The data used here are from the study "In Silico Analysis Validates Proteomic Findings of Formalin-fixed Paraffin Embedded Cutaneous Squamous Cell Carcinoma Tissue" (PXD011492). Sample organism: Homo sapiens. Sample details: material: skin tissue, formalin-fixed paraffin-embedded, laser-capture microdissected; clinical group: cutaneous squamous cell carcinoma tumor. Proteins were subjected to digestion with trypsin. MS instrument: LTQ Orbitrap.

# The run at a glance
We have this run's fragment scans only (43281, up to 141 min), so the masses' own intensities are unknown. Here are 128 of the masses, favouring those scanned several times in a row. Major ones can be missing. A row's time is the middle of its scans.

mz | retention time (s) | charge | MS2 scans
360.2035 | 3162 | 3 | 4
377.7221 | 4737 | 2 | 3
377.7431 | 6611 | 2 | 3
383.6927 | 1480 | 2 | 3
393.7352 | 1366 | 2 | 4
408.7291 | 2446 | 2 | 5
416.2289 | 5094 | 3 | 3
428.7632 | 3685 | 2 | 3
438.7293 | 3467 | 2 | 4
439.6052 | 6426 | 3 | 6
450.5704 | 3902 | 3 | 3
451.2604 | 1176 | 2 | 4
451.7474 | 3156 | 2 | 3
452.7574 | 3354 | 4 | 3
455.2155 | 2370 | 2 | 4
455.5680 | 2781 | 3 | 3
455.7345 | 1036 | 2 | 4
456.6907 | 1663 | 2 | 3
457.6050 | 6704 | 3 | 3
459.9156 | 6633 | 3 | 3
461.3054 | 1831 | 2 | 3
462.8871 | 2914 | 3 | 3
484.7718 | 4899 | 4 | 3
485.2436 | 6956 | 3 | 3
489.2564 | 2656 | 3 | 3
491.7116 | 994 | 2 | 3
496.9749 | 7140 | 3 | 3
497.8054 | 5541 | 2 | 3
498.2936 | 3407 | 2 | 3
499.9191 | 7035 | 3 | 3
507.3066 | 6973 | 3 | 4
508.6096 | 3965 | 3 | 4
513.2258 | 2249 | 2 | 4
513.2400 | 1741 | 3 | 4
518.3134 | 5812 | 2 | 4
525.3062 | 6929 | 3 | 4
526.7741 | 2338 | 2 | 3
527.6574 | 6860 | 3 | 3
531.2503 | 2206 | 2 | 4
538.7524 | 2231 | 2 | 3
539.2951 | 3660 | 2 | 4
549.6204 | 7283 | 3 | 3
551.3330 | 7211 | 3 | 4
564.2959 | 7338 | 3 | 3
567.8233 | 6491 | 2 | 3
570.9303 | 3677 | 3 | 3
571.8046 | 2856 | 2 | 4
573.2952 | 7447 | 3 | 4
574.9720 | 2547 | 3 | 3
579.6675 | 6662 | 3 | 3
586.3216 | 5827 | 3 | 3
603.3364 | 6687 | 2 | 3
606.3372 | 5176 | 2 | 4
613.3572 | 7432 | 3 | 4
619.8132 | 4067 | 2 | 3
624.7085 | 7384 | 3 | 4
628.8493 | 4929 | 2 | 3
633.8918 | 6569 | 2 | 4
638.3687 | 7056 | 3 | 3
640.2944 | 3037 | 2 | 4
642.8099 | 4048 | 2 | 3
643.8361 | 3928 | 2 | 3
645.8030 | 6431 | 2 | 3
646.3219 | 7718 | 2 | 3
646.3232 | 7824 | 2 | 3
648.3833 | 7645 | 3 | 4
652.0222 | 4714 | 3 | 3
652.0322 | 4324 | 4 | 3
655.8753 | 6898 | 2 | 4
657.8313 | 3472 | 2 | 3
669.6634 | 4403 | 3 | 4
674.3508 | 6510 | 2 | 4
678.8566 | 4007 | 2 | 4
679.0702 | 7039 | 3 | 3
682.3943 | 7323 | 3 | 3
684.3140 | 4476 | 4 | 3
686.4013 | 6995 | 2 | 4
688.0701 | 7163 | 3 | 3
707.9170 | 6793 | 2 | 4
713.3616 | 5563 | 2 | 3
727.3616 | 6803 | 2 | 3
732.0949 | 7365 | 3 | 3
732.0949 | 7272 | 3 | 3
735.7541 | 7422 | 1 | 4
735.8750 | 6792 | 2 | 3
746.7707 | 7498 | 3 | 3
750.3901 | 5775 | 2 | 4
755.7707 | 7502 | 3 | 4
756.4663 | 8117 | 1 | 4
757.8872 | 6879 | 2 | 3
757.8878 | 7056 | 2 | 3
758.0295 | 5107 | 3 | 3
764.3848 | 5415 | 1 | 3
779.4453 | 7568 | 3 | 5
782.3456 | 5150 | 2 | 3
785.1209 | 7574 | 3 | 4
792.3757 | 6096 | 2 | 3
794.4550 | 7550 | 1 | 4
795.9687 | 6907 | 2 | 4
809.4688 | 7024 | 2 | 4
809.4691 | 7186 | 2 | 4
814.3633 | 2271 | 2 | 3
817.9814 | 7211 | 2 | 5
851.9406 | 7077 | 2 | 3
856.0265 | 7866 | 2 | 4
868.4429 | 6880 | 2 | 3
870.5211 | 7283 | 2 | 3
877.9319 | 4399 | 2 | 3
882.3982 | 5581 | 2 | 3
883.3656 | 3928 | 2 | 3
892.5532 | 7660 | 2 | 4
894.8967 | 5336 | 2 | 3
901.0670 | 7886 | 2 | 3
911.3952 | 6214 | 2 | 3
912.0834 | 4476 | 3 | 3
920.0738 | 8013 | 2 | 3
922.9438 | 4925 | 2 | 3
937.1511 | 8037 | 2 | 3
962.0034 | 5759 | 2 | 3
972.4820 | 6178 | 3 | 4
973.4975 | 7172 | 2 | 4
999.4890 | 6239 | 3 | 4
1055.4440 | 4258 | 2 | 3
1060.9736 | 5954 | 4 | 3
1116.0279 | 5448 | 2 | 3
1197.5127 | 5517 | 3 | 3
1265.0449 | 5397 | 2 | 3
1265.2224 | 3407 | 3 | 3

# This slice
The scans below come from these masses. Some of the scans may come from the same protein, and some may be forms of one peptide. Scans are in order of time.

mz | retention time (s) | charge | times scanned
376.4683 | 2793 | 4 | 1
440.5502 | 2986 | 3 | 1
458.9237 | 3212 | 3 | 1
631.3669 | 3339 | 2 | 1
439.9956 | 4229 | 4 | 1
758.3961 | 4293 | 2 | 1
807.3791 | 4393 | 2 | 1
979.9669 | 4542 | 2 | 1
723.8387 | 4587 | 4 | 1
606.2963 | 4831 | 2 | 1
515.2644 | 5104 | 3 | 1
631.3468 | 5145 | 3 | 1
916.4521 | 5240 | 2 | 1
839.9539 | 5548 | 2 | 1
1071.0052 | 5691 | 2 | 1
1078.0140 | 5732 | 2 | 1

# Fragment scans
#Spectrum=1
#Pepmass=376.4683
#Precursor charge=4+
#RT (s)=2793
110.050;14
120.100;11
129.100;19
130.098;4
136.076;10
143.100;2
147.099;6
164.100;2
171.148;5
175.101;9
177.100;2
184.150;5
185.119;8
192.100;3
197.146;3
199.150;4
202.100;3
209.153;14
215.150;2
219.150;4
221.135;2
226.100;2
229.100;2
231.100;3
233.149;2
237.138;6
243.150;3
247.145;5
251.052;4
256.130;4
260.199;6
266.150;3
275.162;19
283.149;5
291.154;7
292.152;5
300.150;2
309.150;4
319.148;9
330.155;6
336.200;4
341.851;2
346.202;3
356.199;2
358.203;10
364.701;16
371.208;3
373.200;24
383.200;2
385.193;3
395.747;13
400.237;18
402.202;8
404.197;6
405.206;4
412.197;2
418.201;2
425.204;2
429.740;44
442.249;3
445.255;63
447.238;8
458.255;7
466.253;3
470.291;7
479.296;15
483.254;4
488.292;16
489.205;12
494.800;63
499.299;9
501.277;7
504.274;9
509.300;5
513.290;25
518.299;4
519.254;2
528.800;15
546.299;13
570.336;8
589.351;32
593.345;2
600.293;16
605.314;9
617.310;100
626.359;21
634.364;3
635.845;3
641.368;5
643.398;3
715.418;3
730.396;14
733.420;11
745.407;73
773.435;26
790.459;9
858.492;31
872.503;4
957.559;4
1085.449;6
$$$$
Match: KNGFVVLKGRPC(+57.02)K
Confidence: 99%
Protein: Eukaryotic translation initiation factor 5A-1 (EIF5A, P63241) (or a close relative)
Fragment annotation: {"y1-H2O": 129.10, "a2": 215.15, "b2": 243.15, "y6-NH3^2": 364.70, "y3": 404.20, "b4": 447.24, "y8^2": 479.30, "b5": 546.30, "y5-NH3": 600.29, "y5": 617.31, "y6": 745.41, "y7": 858.49, "y8": 957.56}

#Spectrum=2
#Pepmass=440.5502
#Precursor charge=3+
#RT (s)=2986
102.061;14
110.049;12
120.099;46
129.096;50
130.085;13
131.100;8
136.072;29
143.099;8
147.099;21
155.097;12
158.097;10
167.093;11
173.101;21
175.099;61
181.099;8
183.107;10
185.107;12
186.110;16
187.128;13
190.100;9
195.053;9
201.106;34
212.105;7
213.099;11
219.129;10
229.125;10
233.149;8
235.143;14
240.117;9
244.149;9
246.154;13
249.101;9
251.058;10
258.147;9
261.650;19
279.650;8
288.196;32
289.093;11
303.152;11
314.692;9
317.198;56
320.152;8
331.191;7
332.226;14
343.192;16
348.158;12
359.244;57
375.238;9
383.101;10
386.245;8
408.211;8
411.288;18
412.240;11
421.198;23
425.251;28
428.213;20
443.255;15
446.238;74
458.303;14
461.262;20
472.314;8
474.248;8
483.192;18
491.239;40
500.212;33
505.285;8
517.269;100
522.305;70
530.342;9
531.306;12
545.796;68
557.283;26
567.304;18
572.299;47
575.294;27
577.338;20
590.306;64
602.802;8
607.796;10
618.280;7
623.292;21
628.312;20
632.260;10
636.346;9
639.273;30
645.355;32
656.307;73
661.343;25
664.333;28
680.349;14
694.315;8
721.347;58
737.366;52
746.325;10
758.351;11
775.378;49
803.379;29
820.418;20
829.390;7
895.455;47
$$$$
Match: DNNRVGFAEAAR
Confidence: 99%
Protein: Cathepsin D (CTSD, P07339)
Fragment annotation: {"y2-NH3": 229.13, "y2": 246.15, "y3": 317.20, "y4": 446.24, "b4-NH3": 483.19, "b4": 500.21, "y5": 517.27, "y10^2": 545.80, "y11^2": 602.80, "a6": 628.31, "b6-NH3": 639.27, "b6": 656.31, "y6": 664.33, "y7": 721.35, "a7": 775.38, "b7": 803.38, "y8": 820.42}

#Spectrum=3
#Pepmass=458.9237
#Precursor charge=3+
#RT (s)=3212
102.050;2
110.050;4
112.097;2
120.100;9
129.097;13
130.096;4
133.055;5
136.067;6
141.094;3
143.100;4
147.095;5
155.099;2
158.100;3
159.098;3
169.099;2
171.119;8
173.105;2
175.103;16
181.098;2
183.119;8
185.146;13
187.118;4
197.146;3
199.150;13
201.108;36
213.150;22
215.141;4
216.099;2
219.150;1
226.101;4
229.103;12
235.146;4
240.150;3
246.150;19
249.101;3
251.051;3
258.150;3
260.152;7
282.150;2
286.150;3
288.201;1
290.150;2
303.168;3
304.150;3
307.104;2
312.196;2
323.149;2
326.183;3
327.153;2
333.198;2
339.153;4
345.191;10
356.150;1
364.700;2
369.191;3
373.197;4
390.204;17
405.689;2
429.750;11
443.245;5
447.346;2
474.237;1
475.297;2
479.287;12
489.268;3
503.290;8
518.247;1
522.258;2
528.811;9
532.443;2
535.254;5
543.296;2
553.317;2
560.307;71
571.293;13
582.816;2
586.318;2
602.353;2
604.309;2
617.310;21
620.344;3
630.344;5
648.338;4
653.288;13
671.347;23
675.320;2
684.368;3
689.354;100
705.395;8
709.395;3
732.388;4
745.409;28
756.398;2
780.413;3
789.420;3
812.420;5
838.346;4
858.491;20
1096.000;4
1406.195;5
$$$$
Compared with scan 1, the neutral mass is about 128.09 Da lighter. The peaks in common include that scan's y5, y6, y7 and y8^2.
Match: NGFVVLKGRPC(+57.02)K
Confidence: 99%
Protein: Eukaryotic translation initiation factor 5A-1 (EIF5A, P63241) (or a close relative)
Fragment annotation: {"y6-NH3^2": 364.70, "y7^2": 429.75, "y8^2": 479.29, "y9^2": 528.81, "y4": 560.31, "y10^2": 602.35, "y5": 617.31, "y6": 745.41, "y7": 858.49}

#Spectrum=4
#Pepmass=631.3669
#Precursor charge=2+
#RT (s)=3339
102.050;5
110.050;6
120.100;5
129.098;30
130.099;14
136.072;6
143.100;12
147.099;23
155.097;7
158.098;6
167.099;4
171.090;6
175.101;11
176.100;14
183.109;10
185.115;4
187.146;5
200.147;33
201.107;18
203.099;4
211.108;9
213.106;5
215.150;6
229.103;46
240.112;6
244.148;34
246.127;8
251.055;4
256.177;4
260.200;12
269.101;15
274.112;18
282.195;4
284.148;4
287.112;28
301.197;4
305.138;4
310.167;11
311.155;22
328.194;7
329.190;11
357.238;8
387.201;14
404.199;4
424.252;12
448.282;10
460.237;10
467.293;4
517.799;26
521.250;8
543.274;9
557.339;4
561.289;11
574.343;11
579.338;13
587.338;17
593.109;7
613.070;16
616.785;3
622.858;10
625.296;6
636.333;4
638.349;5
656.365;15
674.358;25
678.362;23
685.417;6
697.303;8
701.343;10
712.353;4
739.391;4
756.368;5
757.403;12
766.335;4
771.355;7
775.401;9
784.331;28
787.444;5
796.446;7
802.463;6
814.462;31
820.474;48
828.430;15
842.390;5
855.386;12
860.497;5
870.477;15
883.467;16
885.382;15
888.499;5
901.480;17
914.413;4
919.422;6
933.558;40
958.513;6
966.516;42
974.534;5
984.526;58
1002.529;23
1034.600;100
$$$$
Match: NLTIK(+14.02)TESTLK
Confidence: 90%
Protein: Fatty acid-binding protein 5 (FABP5, Q01469) (or a close relative)
Fragment annotation: {"b2-NH3": 211.11, "y2": 260.20, "b4-H2O": 424.25, "y4": 448.28, "internal-K(+14.02)TES": 460.24, "y8^2": 467.29, "y9^2": 517.80, "y10^2": 574.34, "parent-NH3^2": 622.86, "y6": 678.36, "b6": 685.42, "b7-H2O": 796.45, "y7-H2O": 802.46, "b7": 814.46, "y7": 820.47, "b8-H2O": 883.47, "b8": 901.48, "y8": 933.56, "b9-H2O": 984.53, "b9": 1002.53, "y9": 1034.60}

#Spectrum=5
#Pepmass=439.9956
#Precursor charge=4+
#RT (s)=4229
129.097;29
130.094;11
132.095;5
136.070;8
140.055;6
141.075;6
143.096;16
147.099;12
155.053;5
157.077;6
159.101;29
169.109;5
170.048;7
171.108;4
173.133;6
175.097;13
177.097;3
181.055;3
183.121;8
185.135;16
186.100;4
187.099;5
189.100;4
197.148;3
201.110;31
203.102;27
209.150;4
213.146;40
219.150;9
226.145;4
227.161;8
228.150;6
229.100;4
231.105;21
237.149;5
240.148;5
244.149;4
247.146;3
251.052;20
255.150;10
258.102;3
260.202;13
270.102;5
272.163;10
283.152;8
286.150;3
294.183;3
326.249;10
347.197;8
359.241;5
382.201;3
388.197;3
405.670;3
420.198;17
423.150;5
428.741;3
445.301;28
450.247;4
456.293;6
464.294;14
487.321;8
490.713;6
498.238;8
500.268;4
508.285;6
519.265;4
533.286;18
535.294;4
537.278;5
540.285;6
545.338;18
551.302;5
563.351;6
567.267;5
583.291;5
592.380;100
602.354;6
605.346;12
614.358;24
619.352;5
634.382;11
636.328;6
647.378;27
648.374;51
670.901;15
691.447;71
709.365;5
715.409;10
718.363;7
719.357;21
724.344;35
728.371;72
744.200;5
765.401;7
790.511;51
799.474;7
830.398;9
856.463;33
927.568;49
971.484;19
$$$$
Match: TEWLDGKHVVFGK(+14.02)VK
Confidence: 35%
Protein: Peptidyl-prolyl cis-trans isomerase A (PPIA, P62937), if the peptide is right
Fragment annotation: {"a2": 203.10, "y8^2": 464.29, "b10^2": 583.29, "y5": 592.38, "y11-H2O^2": 605.35, "y11^2": 614.36, "y12^2": 670.90, "y6": 691.45, "y7": 790.51, "b7": 830.40, "y8": 927.57}

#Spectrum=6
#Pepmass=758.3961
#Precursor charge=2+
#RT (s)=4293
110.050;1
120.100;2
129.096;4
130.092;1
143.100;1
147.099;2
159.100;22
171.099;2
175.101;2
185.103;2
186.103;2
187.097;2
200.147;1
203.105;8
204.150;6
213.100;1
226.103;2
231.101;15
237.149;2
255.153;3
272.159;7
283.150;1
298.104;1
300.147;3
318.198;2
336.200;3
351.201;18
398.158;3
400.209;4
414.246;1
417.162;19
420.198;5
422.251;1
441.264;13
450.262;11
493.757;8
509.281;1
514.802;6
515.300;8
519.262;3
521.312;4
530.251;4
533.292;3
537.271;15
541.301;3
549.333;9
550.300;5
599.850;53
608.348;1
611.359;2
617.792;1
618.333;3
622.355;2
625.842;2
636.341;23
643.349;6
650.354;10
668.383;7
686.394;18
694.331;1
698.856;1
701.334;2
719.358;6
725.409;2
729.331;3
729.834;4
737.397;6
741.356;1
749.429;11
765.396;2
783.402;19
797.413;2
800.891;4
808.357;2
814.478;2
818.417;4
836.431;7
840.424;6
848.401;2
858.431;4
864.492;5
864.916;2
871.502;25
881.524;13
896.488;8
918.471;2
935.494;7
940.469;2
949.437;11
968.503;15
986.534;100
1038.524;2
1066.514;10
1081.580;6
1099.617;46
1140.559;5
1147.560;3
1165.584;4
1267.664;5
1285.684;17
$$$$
Match: TEWLDGKHVVFGK
Confidence: 99%
Protein: Peptidyl-prolyl cis-trans isomerase A (PPIA, P62937)
Fragment annotation: {"a2": 203.11, "b2": 231.10, "internal-HVV": 336.20, "y3": 351.20, "y4": 450.26, "b4": 530.25, "y10-H2O^2": 541.30, "y5": 549.33, "y10^2": 550.30, "y11^2": 643.35, "y6": 686.39, "y12-H2O^2": 698.86, "y7": 814.48, "y8": 871.50, "b8-H2O": 949.44, "y9-H2O": 968.50, "y9": 986.53, "a9": 1038.52, "b9": 1066.51, "y10-H2O": 1081.58, "y10": 1099.62, "b10-H2O": 1147.56, "b10": 1165.58, "y11-H2O": 1267.66, "y11": 1285.68}

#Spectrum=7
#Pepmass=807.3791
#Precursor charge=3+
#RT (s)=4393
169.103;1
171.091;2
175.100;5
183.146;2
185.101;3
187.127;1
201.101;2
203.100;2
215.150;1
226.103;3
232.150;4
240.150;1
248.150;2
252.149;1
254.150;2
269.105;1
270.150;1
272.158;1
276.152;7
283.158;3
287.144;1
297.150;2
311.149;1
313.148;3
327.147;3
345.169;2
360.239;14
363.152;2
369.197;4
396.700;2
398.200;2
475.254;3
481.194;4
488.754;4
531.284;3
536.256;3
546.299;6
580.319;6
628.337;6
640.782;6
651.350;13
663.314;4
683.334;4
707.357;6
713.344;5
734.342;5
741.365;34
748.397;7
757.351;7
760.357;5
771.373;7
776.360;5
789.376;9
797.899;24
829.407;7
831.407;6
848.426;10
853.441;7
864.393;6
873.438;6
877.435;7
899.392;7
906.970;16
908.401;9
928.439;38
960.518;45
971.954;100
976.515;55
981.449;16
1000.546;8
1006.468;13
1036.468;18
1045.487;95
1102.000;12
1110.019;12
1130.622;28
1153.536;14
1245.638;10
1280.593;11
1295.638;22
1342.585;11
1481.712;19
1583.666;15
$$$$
Match: TTQFSC(+57.02)TLGEK(+14.02)FEETTADGRK
Confidence: 90%
Protein: Fatty acid-binding protein 5 (FABP5, Q01469)
Fragment annotation: {"b2": 203.10, "internal-EK(+14.02)-H2O": 254.15, "internal-EK(+14.02)": 272.16, "b3-H2O": 313.15, "y3": 360.24, "y4": 475.25, "y5": 546.30, "y13^2": 741.37, "y7": 748.40, "y14-NH3^2": 789.38, "y14^2": 797.90, "y15^2": 848.43, "y8": 877.44, "y16^2": 928.44, "y17^2": 971.95, "y9": 1006.47, "y18-H2O^2": 1036.47, "y18^2": 1045.49, "y10": 1153.54, "y11": 1295.64, "y13": 1481.71}

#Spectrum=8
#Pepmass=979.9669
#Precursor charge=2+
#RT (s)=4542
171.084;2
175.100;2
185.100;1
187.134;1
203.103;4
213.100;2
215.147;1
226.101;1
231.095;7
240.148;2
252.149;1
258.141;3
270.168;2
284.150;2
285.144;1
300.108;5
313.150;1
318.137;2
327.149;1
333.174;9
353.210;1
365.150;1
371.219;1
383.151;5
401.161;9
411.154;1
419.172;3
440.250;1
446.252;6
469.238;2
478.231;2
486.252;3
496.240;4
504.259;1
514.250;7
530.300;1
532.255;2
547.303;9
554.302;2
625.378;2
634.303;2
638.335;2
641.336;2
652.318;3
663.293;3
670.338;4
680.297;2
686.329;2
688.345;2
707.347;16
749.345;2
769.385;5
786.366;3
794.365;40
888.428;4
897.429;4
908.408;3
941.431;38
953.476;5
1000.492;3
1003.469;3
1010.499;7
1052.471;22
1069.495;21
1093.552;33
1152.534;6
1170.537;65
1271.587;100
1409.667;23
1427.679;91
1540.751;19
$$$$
Match: TESTLK(+27.99)TTQFSC(+57.02)TLGEK
Confidence: 90%
Protein: Fatty acid-binding protein 5 (FABP5, Q01469)
Fragment annotation: {"a2": 203.10, "b2": 231.10, "y2-H2O": 258.14, "y3": 333.17, "b4-H2O": 401.16, "b4": 419.17, "y4": 446.25, "a5": 504.26, "b5-H2O": 514.25, "b5": 532.26, "y5": 547.30, "b6-H2O": 670.34, "b6": 688.35, "y7": 794.37, "y8": 941.43, "b9-H2O": 1000.49, "y9-NH3": 1052.47, "y9": 1069.50, "y10-H2O": 1152.53, "y10": 1170.54, "y11": 1271.59, "y12-H2O": 1409.67, "y12": 1427.68, "y13": 1540.75}

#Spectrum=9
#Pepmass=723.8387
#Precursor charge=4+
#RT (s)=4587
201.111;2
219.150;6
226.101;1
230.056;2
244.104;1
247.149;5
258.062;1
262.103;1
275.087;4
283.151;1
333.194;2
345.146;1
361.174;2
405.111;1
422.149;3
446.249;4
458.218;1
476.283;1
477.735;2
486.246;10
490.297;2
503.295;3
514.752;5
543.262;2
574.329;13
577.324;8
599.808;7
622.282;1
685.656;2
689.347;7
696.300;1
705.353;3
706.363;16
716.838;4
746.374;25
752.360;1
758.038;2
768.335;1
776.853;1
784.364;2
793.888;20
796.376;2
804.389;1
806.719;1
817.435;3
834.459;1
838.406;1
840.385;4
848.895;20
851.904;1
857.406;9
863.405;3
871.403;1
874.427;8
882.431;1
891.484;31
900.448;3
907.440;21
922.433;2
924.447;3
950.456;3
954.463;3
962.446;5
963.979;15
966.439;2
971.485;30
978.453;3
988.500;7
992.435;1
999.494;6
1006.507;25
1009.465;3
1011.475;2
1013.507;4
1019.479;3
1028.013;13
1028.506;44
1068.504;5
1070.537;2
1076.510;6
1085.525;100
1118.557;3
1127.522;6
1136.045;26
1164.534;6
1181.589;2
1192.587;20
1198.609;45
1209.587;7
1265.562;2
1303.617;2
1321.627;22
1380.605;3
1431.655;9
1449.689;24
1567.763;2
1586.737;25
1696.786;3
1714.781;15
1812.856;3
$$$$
Match: TVC(+57.02)NFTDGALVQHQEWDGKESTITR
Confidence: 99%
Protein: Fatty acid-binding protein 5 (FABP5, Q01469) (or a close relative)
Fragment annotation: {"internal-C(+57.02)NF": 422.15, "y8^2": 446.25, "y4": 490.30, "y5": 577.32, "y6-NH3": 689.35, "y6": 706.36, "y12-NH3^2": 716.84, "y13^2": 793.89, "y21^3": 806.72, "y7-NH3": 817.44, "y7": 834.46, "y14-H2O^2": 848.90, "y8": 891.48, "y15^2": 907.44, "y16^2": 963.98, "y9-H2O": 988.50, "b17-H2O^2": 992.44, "y17^2": 999.49, "y9": 1006.51, "y18-NH3^2": 1019.48, "y18^2": 1028.01, "y19-H2O^2": 1076.51, "y19^2": 1085.53, "y20-NH3^2": 1127.52, "y20^2": 1136.05, "y10": 1192.59, "y21^2": 1209.59, "y11-H2O": 1303.62, "y11": 1321.63, "y12-H2O": 1431.66, "y12": 1449.69, "y13": 1586.74, "y14-H2O": 1696.79, "y14": 1714.78}

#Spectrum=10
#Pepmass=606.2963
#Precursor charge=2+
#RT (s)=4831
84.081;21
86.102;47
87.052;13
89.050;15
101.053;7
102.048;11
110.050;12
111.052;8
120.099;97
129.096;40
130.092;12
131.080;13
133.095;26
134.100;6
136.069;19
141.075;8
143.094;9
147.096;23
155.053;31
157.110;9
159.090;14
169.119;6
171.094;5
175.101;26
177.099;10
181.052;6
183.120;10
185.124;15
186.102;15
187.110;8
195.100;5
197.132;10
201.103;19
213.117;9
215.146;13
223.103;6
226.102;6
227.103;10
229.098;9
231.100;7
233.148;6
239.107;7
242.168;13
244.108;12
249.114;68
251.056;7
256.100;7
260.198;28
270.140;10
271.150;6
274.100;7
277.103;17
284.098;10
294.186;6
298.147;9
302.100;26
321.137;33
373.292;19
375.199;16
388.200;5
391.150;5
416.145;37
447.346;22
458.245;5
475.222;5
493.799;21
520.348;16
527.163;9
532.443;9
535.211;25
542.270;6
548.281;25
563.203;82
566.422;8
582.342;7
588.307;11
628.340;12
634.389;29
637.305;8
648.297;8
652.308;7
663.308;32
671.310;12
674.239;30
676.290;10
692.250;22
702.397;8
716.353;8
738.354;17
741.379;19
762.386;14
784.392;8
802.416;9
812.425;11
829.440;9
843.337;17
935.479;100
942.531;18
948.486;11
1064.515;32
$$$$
Match: FEDE(+57.02)NFILK
Confidence: 35%
Other contenders: FED(+57.02)ENFILK 20%
Too few site-determining ions to place the modification firmly.
Protein: Peptidyl-prolyl cis-trans isomerase A (PPIA, P62937), if the peptide is right
Fragment annotation under the best match: {"imm(K-NH3)": 84.08, "y2": 260.20, "y4": 520.35, "y5": 634.39, "b5-H2O": 674.24, "b5": 692.25, "y7": 935.48, "y8": 1064.52}

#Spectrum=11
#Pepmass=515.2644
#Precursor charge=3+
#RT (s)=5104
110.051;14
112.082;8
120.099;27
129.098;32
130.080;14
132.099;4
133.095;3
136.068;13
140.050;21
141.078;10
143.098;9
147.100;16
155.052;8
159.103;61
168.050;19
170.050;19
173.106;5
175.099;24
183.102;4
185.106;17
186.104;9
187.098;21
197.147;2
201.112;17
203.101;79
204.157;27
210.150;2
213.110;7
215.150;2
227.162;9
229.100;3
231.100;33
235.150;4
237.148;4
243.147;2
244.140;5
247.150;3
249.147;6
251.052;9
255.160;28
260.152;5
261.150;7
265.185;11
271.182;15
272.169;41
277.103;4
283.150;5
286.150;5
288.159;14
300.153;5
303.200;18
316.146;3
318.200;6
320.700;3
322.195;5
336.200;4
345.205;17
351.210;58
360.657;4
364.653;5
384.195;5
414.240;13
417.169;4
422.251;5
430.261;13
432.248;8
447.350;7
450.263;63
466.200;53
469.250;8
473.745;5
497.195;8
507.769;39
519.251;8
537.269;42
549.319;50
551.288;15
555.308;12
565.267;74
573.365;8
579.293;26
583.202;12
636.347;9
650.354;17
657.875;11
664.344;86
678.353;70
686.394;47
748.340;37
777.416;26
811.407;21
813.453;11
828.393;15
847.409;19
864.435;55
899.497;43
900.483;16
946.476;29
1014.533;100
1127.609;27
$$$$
Compared with scan 6, this peptide measures about 27.99 Da heavier. Shared peaks include scan 6's b2, y4 and y6. Shifted by that mass: scan 6's y8 to 899.50, y9 to 1014.53, y10 to 1127.61.
Match: TEWLDGK(+27.99)HVVFGK
Confidence: 80%
Other contenders: TEWLDGKHVVFGK(+27.99) 10%
Too few site-determining ions to place the modification firmly.
Protein: Peptidyl-prolyl cis-trans isomerase A (PPIA, P62937)
Fragment annotation under the best match: {"a2": 203.10, "b2": 231.10, "internal-HVV": 336.20, "b3": 417.17, "y4": 450.26, "internal-DGK(+27.99)H": 466.20, "y9^2": 507.77, "y10-H2O^2": 555.31, "y6": 686.39, "y8": 899.50, "y9": 1014.53, "y10": 1127.61}

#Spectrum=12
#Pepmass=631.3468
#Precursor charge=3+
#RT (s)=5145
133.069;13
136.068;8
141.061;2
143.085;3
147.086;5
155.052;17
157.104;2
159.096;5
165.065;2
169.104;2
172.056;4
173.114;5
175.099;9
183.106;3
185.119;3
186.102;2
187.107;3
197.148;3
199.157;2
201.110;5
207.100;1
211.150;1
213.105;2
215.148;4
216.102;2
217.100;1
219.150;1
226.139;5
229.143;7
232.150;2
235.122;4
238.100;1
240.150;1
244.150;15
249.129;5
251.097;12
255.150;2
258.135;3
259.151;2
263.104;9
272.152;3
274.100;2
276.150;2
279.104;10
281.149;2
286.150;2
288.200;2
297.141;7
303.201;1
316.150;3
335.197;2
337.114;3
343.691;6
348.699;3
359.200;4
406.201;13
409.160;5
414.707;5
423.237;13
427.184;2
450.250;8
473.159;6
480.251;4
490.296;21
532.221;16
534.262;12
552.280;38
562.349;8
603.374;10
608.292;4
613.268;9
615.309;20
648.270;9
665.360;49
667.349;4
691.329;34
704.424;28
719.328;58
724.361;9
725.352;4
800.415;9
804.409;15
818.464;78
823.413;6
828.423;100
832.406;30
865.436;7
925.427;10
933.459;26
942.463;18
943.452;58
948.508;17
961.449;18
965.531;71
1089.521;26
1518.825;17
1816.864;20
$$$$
Match: (+57.02)-RKGTDVNVFNTILTTR
Confidence: 35%
Other contenders: RK(+57.02)GTDVNVFNTILTTR 25%; RKGTD(+57.02)VNVFNTILTTR 15%
Too few site-determining ions to place the modification firmly.
Protein: Annexin A1 (ANXA1, P04083), if the peptide is right
Fragment annotation under the best match: {"internal-GTD": 274.10, "y3-H2O": 359.20, "b7-NH3^2": 406.20, "b7^2": 414.71, "y4": 490.30, "y5": 603.37, "b5": 615.31, "y6": 704.42, "b14-NH3^2": 800.42, "y7": 818.46, "b7": 828.42, "y8-NH3": 948.51, "y8": 965.53}

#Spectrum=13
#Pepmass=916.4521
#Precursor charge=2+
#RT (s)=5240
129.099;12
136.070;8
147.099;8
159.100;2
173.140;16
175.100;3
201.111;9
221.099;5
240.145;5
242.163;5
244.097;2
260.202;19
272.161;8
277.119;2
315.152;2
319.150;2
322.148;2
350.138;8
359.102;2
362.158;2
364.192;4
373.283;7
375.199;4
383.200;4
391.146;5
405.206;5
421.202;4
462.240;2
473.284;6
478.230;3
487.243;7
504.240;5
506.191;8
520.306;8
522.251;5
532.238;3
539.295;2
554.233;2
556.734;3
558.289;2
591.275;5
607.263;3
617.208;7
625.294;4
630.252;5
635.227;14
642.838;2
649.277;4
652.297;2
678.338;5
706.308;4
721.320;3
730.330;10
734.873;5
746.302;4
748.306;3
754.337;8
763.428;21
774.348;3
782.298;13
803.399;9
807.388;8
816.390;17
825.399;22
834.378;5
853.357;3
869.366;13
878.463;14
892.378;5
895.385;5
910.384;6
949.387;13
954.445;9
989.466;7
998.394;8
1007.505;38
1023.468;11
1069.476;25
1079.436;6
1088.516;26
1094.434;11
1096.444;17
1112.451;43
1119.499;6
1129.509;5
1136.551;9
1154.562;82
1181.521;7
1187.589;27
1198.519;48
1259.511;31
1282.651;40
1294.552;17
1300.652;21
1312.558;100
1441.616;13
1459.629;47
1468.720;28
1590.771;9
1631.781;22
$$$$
Match: SIYGEKFEDENFILK
Confidence: 99%
Protein: Peptidyl-prolyl cis-trans isomerase A (PPIA, P62937)
Fragment annotation: {"y2": 260.20, "b3": 364.19, "y3": 373.28, "internal-NFI": 375.20, "b4": 421.20, "internal-ENFI": 504.24, "b5-H2O": 532.24, "b6": 678.34, "b12-H2O^2": 721.32, "b12^2": 730.33, "y12^2": 734.87, "y6": 763.43, "b7-H2O": 807.39, "y13^2": 816.39, "b7": 825.40, "b14-H2O^2": 834.38, "y7": 878.46, "b8": 954.45, "y8-H2O": 989.47, "y8": 1007.51, "b9": 1069.48, "y9-H2O": 1136.55, "y9": 1154.56, "b10-NH3": 1181.52, "b10": 1198.52, "y10": 1282.65, "b11-H2O": 1294.55, "b11": 1312.56, "b12-H2O": 1441.62, "b12": 1459.63, "y12": 1468.72, "y13": 1631.78}

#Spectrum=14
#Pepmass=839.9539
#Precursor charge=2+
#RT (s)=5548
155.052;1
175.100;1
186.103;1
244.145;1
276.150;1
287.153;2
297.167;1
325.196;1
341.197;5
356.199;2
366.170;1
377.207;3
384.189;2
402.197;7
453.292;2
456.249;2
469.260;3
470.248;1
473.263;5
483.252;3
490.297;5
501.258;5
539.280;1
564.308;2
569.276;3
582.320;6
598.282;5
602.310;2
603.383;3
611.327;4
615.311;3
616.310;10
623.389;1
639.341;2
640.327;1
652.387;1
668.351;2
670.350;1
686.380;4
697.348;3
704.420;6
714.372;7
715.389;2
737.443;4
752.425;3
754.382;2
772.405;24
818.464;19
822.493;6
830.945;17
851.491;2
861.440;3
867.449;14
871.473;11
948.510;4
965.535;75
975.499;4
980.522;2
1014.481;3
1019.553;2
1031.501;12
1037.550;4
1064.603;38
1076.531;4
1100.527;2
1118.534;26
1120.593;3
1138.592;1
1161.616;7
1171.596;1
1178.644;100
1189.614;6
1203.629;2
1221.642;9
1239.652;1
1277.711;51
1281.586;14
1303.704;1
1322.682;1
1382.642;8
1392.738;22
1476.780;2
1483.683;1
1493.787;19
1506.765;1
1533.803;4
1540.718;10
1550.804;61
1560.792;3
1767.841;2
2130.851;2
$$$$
Match: KGTDVNVFNTILTTR
Confidence: 99%
Protein: Annexin A1 (ANXA1, P04083)
Fragment annotation: {"y3": 377.21, "b4-H2O": 384.19, "b4": 402.20, "y4-NH3": 473.26, "b5-H2O": 483.25, "y4": 490.30, "b5": 501.26, "b6-NH3": 598.28, "y5": 603.38, "b6": 615.31, "a7": 686.38, "b7-NH3": 697.35, "y6": 704.42, "b7": 714.37, "y7": 818.46, "parent-H2O^2": 830.95, "b8": 861.44, "y8-NH3": 948.51, "y8": 965.54, "y9": 1064.60, "b10": 1076.53, "y10-NH3": 1161.62, "b11-H2O": 1171.60, "y10": 1178.64, "b11": 1189.61, "y11": 1277.71, "y12": 1392.74, "y13": 1493.79, "y14": 1550.80}

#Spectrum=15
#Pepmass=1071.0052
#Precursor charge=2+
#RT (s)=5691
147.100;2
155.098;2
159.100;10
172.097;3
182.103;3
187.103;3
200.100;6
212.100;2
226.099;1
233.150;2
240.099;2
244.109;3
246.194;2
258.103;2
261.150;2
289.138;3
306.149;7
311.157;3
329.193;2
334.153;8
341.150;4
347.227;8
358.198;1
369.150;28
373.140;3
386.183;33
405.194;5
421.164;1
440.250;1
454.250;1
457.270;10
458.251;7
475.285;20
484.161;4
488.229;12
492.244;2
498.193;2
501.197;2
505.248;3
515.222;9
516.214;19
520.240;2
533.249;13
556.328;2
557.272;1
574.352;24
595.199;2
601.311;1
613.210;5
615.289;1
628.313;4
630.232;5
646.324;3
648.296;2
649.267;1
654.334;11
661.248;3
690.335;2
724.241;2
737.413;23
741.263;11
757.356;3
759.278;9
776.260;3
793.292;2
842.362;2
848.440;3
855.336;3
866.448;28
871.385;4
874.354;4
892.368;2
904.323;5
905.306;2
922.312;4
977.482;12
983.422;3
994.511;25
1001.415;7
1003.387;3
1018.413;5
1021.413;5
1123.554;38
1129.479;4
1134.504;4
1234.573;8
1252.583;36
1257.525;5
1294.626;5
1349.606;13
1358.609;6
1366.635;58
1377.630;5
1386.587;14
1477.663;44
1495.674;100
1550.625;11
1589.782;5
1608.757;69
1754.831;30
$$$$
Match: QAWFIENEEQEYVQTVK
Confidence: 99%
Protein: Annexin A1 (ANXA1, P04083)
Fragment annotation: {"b2": 200.10, "internal-WF": 334.15, "y3": 347.23, "b3-NH3": 369.15, "b3": 386.18, "y4-H2O": 457.27, "y4-NH3": 458.25, "y4": 475.29, "internal-YVQT": 492.24, "a4": 505.25, "b4-NH3": 516.21, "b4": 533.25, "y5": 574.35, "b5-H2O": 628.31, "b5": 646.32, "y6": 737.41, "b6-H2O": 757.36, "y7-H2O": 848.44, "y7": 866.45, "b7-H2O": 871.39, "y8-NH3": 977.48, "y8": 994.51, "b8-NH3": 1001.42, "y9": 1123.55, "b9-H2O": 1129.48, "y10-H2O": 1234.57, "y10": 1252.58, "b10-H2O": 1257.53, "y11-NH3": 1349.61, "y11": 1366.64, "b11-H2O": 1386.59, "y12-H2O": 1477.66, "y12": 1495.67, "b12-NH3": 1550.63, "y13": 1608.76}

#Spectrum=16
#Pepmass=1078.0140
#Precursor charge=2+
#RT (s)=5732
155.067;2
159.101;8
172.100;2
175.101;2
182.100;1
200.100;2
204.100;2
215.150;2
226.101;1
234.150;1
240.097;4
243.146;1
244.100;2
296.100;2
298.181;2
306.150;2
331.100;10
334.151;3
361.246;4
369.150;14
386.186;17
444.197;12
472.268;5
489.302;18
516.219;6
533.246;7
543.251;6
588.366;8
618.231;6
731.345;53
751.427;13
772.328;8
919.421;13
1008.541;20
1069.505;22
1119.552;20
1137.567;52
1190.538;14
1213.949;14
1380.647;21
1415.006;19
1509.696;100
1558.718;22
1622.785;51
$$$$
Match: unknown

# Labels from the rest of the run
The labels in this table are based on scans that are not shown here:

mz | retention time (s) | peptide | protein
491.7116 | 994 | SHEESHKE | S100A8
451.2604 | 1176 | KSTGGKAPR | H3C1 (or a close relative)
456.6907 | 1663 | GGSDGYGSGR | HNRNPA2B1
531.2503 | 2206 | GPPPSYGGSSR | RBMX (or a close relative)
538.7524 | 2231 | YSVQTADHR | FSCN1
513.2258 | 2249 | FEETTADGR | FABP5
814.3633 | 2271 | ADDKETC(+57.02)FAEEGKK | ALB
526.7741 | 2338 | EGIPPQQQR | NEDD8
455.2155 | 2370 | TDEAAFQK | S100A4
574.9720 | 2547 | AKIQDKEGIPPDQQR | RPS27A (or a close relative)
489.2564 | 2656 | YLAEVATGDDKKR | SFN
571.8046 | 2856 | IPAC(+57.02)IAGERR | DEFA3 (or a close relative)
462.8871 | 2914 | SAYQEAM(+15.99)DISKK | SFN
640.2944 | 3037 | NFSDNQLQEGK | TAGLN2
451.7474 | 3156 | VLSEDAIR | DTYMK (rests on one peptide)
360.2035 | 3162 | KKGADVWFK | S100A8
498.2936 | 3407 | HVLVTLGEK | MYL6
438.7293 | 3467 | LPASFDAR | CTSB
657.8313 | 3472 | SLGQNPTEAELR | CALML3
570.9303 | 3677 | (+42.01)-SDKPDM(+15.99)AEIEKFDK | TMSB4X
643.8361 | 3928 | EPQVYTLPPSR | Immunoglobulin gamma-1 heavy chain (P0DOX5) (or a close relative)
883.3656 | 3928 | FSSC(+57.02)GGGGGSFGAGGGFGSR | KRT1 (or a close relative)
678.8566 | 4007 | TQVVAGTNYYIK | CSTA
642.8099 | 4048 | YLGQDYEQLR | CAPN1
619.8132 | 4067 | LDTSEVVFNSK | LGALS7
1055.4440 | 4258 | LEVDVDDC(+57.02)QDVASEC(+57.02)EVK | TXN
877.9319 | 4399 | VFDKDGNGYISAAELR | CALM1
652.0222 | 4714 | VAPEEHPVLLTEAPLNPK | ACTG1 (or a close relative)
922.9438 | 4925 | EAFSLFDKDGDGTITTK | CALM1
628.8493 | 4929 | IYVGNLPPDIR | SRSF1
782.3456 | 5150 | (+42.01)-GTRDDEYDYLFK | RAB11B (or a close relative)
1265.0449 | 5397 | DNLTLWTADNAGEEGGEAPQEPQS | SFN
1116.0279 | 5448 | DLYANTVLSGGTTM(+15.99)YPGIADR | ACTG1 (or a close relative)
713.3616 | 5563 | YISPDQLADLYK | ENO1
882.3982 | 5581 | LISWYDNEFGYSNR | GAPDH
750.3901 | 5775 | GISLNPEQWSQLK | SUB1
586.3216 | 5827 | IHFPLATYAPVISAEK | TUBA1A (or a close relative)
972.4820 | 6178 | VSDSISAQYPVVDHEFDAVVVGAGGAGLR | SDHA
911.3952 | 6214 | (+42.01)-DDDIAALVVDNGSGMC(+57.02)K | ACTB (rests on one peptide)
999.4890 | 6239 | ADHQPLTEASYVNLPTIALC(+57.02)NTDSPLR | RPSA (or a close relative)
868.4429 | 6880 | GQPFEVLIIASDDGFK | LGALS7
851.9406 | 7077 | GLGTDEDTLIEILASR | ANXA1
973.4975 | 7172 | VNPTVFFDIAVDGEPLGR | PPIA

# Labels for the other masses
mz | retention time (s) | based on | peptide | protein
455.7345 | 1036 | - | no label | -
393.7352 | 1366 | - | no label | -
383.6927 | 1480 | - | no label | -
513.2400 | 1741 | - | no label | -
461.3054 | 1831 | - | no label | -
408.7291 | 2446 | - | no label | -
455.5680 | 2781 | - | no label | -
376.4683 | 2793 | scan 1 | KNGFVVLKGRPC(+57.02)K | EIF5A (or a close relative)
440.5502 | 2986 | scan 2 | DNNRVGFAEAAR | CTSD
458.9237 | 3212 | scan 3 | NGFVVLKGRPC(+57.02)K | EIF5A (or a close relative)
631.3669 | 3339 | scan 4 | NLTIK(+14.02)TESTLK | FABP5 (or a close relative)
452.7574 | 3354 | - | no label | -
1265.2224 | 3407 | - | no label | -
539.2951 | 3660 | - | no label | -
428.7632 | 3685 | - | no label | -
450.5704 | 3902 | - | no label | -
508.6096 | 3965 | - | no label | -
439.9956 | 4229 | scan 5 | TEWLDGKHVVFGK(+14.02)VK (only a guess) | PPIA, if the peptide is right
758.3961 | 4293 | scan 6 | TEWLDGKHVVFGK | PPIA
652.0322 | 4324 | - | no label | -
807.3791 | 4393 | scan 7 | TTQFSC(+57.02)TLGEK(+14.02)FEETTADGRK | FABP5
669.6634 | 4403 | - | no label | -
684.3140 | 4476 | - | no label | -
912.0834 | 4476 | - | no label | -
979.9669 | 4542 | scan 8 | TESTLK(+27.99)TTQFSC(+57.02)TLGEK | FABP5
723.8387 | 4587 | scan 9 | TVC(+57.02)NFTDGALVQHQEWDGKESTITR | FABP5 (or a close relative)
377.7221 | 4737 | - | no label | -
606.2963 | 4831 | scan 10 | FEDE(+57.02)NFILK (only a guess) | PPIA, if the peptide is right
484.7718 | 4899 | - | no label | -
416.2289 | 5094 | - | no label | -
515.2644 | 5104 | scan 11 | TEWLDGK(+27.99)HVVFGK (site uncertain) | PPIA
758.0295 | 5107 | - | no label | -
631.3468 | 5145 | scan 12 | (+57.02)-RKGTDVNVFNTILTTR (only a guess) | ANXA1, if the peptide is right
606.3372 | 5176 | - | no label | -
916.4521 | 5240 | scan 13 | SIYGEKFEDENFILK | PPIA
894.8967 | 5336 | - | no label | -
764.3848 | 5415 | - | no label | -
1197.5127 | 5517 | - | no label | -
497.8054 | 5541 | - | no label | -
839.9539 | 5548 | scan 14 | KGTDVNVFNTILTTR | ANXA1
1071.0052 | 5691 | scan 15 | QAWFIENEEQEYVQTVK | ANXA1
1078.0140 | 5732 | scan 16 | no label | -
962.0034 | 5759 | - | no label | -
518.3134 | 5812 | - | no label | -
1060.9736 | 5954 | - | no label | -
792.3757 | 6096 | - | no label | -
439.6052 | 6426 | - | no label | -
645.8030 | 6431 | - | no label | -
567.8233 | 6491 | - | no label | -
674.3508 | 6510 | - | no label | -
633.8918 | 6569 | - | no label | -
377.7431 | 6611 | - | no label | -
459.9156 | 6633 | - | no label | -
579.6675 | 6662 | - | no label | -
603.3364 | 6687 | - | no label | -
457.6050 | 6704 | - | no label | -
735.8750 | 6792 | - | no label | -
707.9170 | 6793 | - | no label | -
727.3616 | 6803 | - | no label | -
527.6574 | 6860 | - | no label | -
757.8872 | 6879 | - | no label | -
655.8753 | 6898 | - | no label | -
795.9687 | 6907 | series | likely an ethoxylated polymer, in a series with steps of C2H4O | -
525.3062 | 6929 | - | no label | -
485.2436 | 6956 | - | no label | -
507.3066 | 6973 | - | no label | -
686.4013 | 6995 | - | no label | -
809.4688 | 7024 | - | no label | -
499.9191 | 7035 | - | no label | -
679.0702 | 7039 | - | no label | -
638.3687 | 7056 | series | likely an ethoxylated polymer, in a series with steps of C2H4O | -
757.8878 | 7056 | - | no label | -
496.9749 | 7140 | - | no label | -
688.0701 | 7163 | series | likely an ethoxylated polymer, in a series with steps of C2H4O | -
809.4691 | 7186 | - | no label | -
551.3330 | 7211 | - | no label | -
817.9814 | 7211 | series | likely an ethoxylated polymer, in a series with steps of C2H4O | -
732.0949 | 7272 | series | likely an ethoxylated polymer, in a series with steps of C2H4O | -
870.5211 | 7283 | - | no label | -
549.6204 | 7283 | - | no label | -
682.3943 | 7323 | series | likely an ethoxylated polymer, in a series with steps of C2H4O | -
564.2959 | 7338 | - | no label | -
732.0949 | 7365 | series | likely an ethoxylated polymer, in a series with steps of C2H4O | -
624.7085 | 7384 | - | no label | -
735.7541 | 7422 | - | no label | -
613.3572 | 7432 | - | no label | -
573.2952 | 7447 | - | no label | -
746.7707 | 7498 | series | likely an ethoxylated polymer, in a series with steps of C2H4O | -
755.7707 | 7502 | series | likely an ethoxylated polymer, in a series with steps of C2H4O | -
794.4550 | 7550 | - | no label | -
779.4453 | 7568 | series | likely an ethoxylated polymer, in a series with steps of C2H4O | -
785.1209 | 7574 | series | likely an ethoxylated polymer, in a series with steps of C2H4O | -
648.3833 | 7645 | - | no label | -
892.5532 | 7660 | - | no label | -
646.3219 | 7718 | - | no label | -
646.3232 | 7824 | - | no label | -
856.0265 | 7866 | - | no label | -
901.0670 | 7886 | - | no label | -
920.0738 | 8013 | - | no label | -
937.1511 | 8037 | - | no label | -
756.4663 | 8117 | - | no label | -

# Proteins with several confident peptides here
- Scans 1 and 3: 2 peptides of Eukaryotic translation initiation factor 5A-1 (EIF5A, P63241). These scans cover residues 27-39 of its 154 residues. Each could also come from a close relative.
- Scans 4, 7, 8 and 9: 4 peptides of Fatty acid-binding protein 5 (FABP5, Q01469). These scans cover residues 51-82 and 85-109 of its 135 residues. 2 of the peptides could also come from a close relative.
- Scans 6, 11 and 13: 2 peptides of Peptidyl-prolyl cis-trans isomerase A (PPIA, P62937). These scans cover residues 77-91 and 119-131 of its 165 residues. Scans 5 and 10 may belong here too.
- Scans 14 and 15: 2 peptides of Annexin A1 (ANXA1, P04083). These scans cover residues 10-26 and 214-228 of its 346 residues. Scan 12 may belong here too.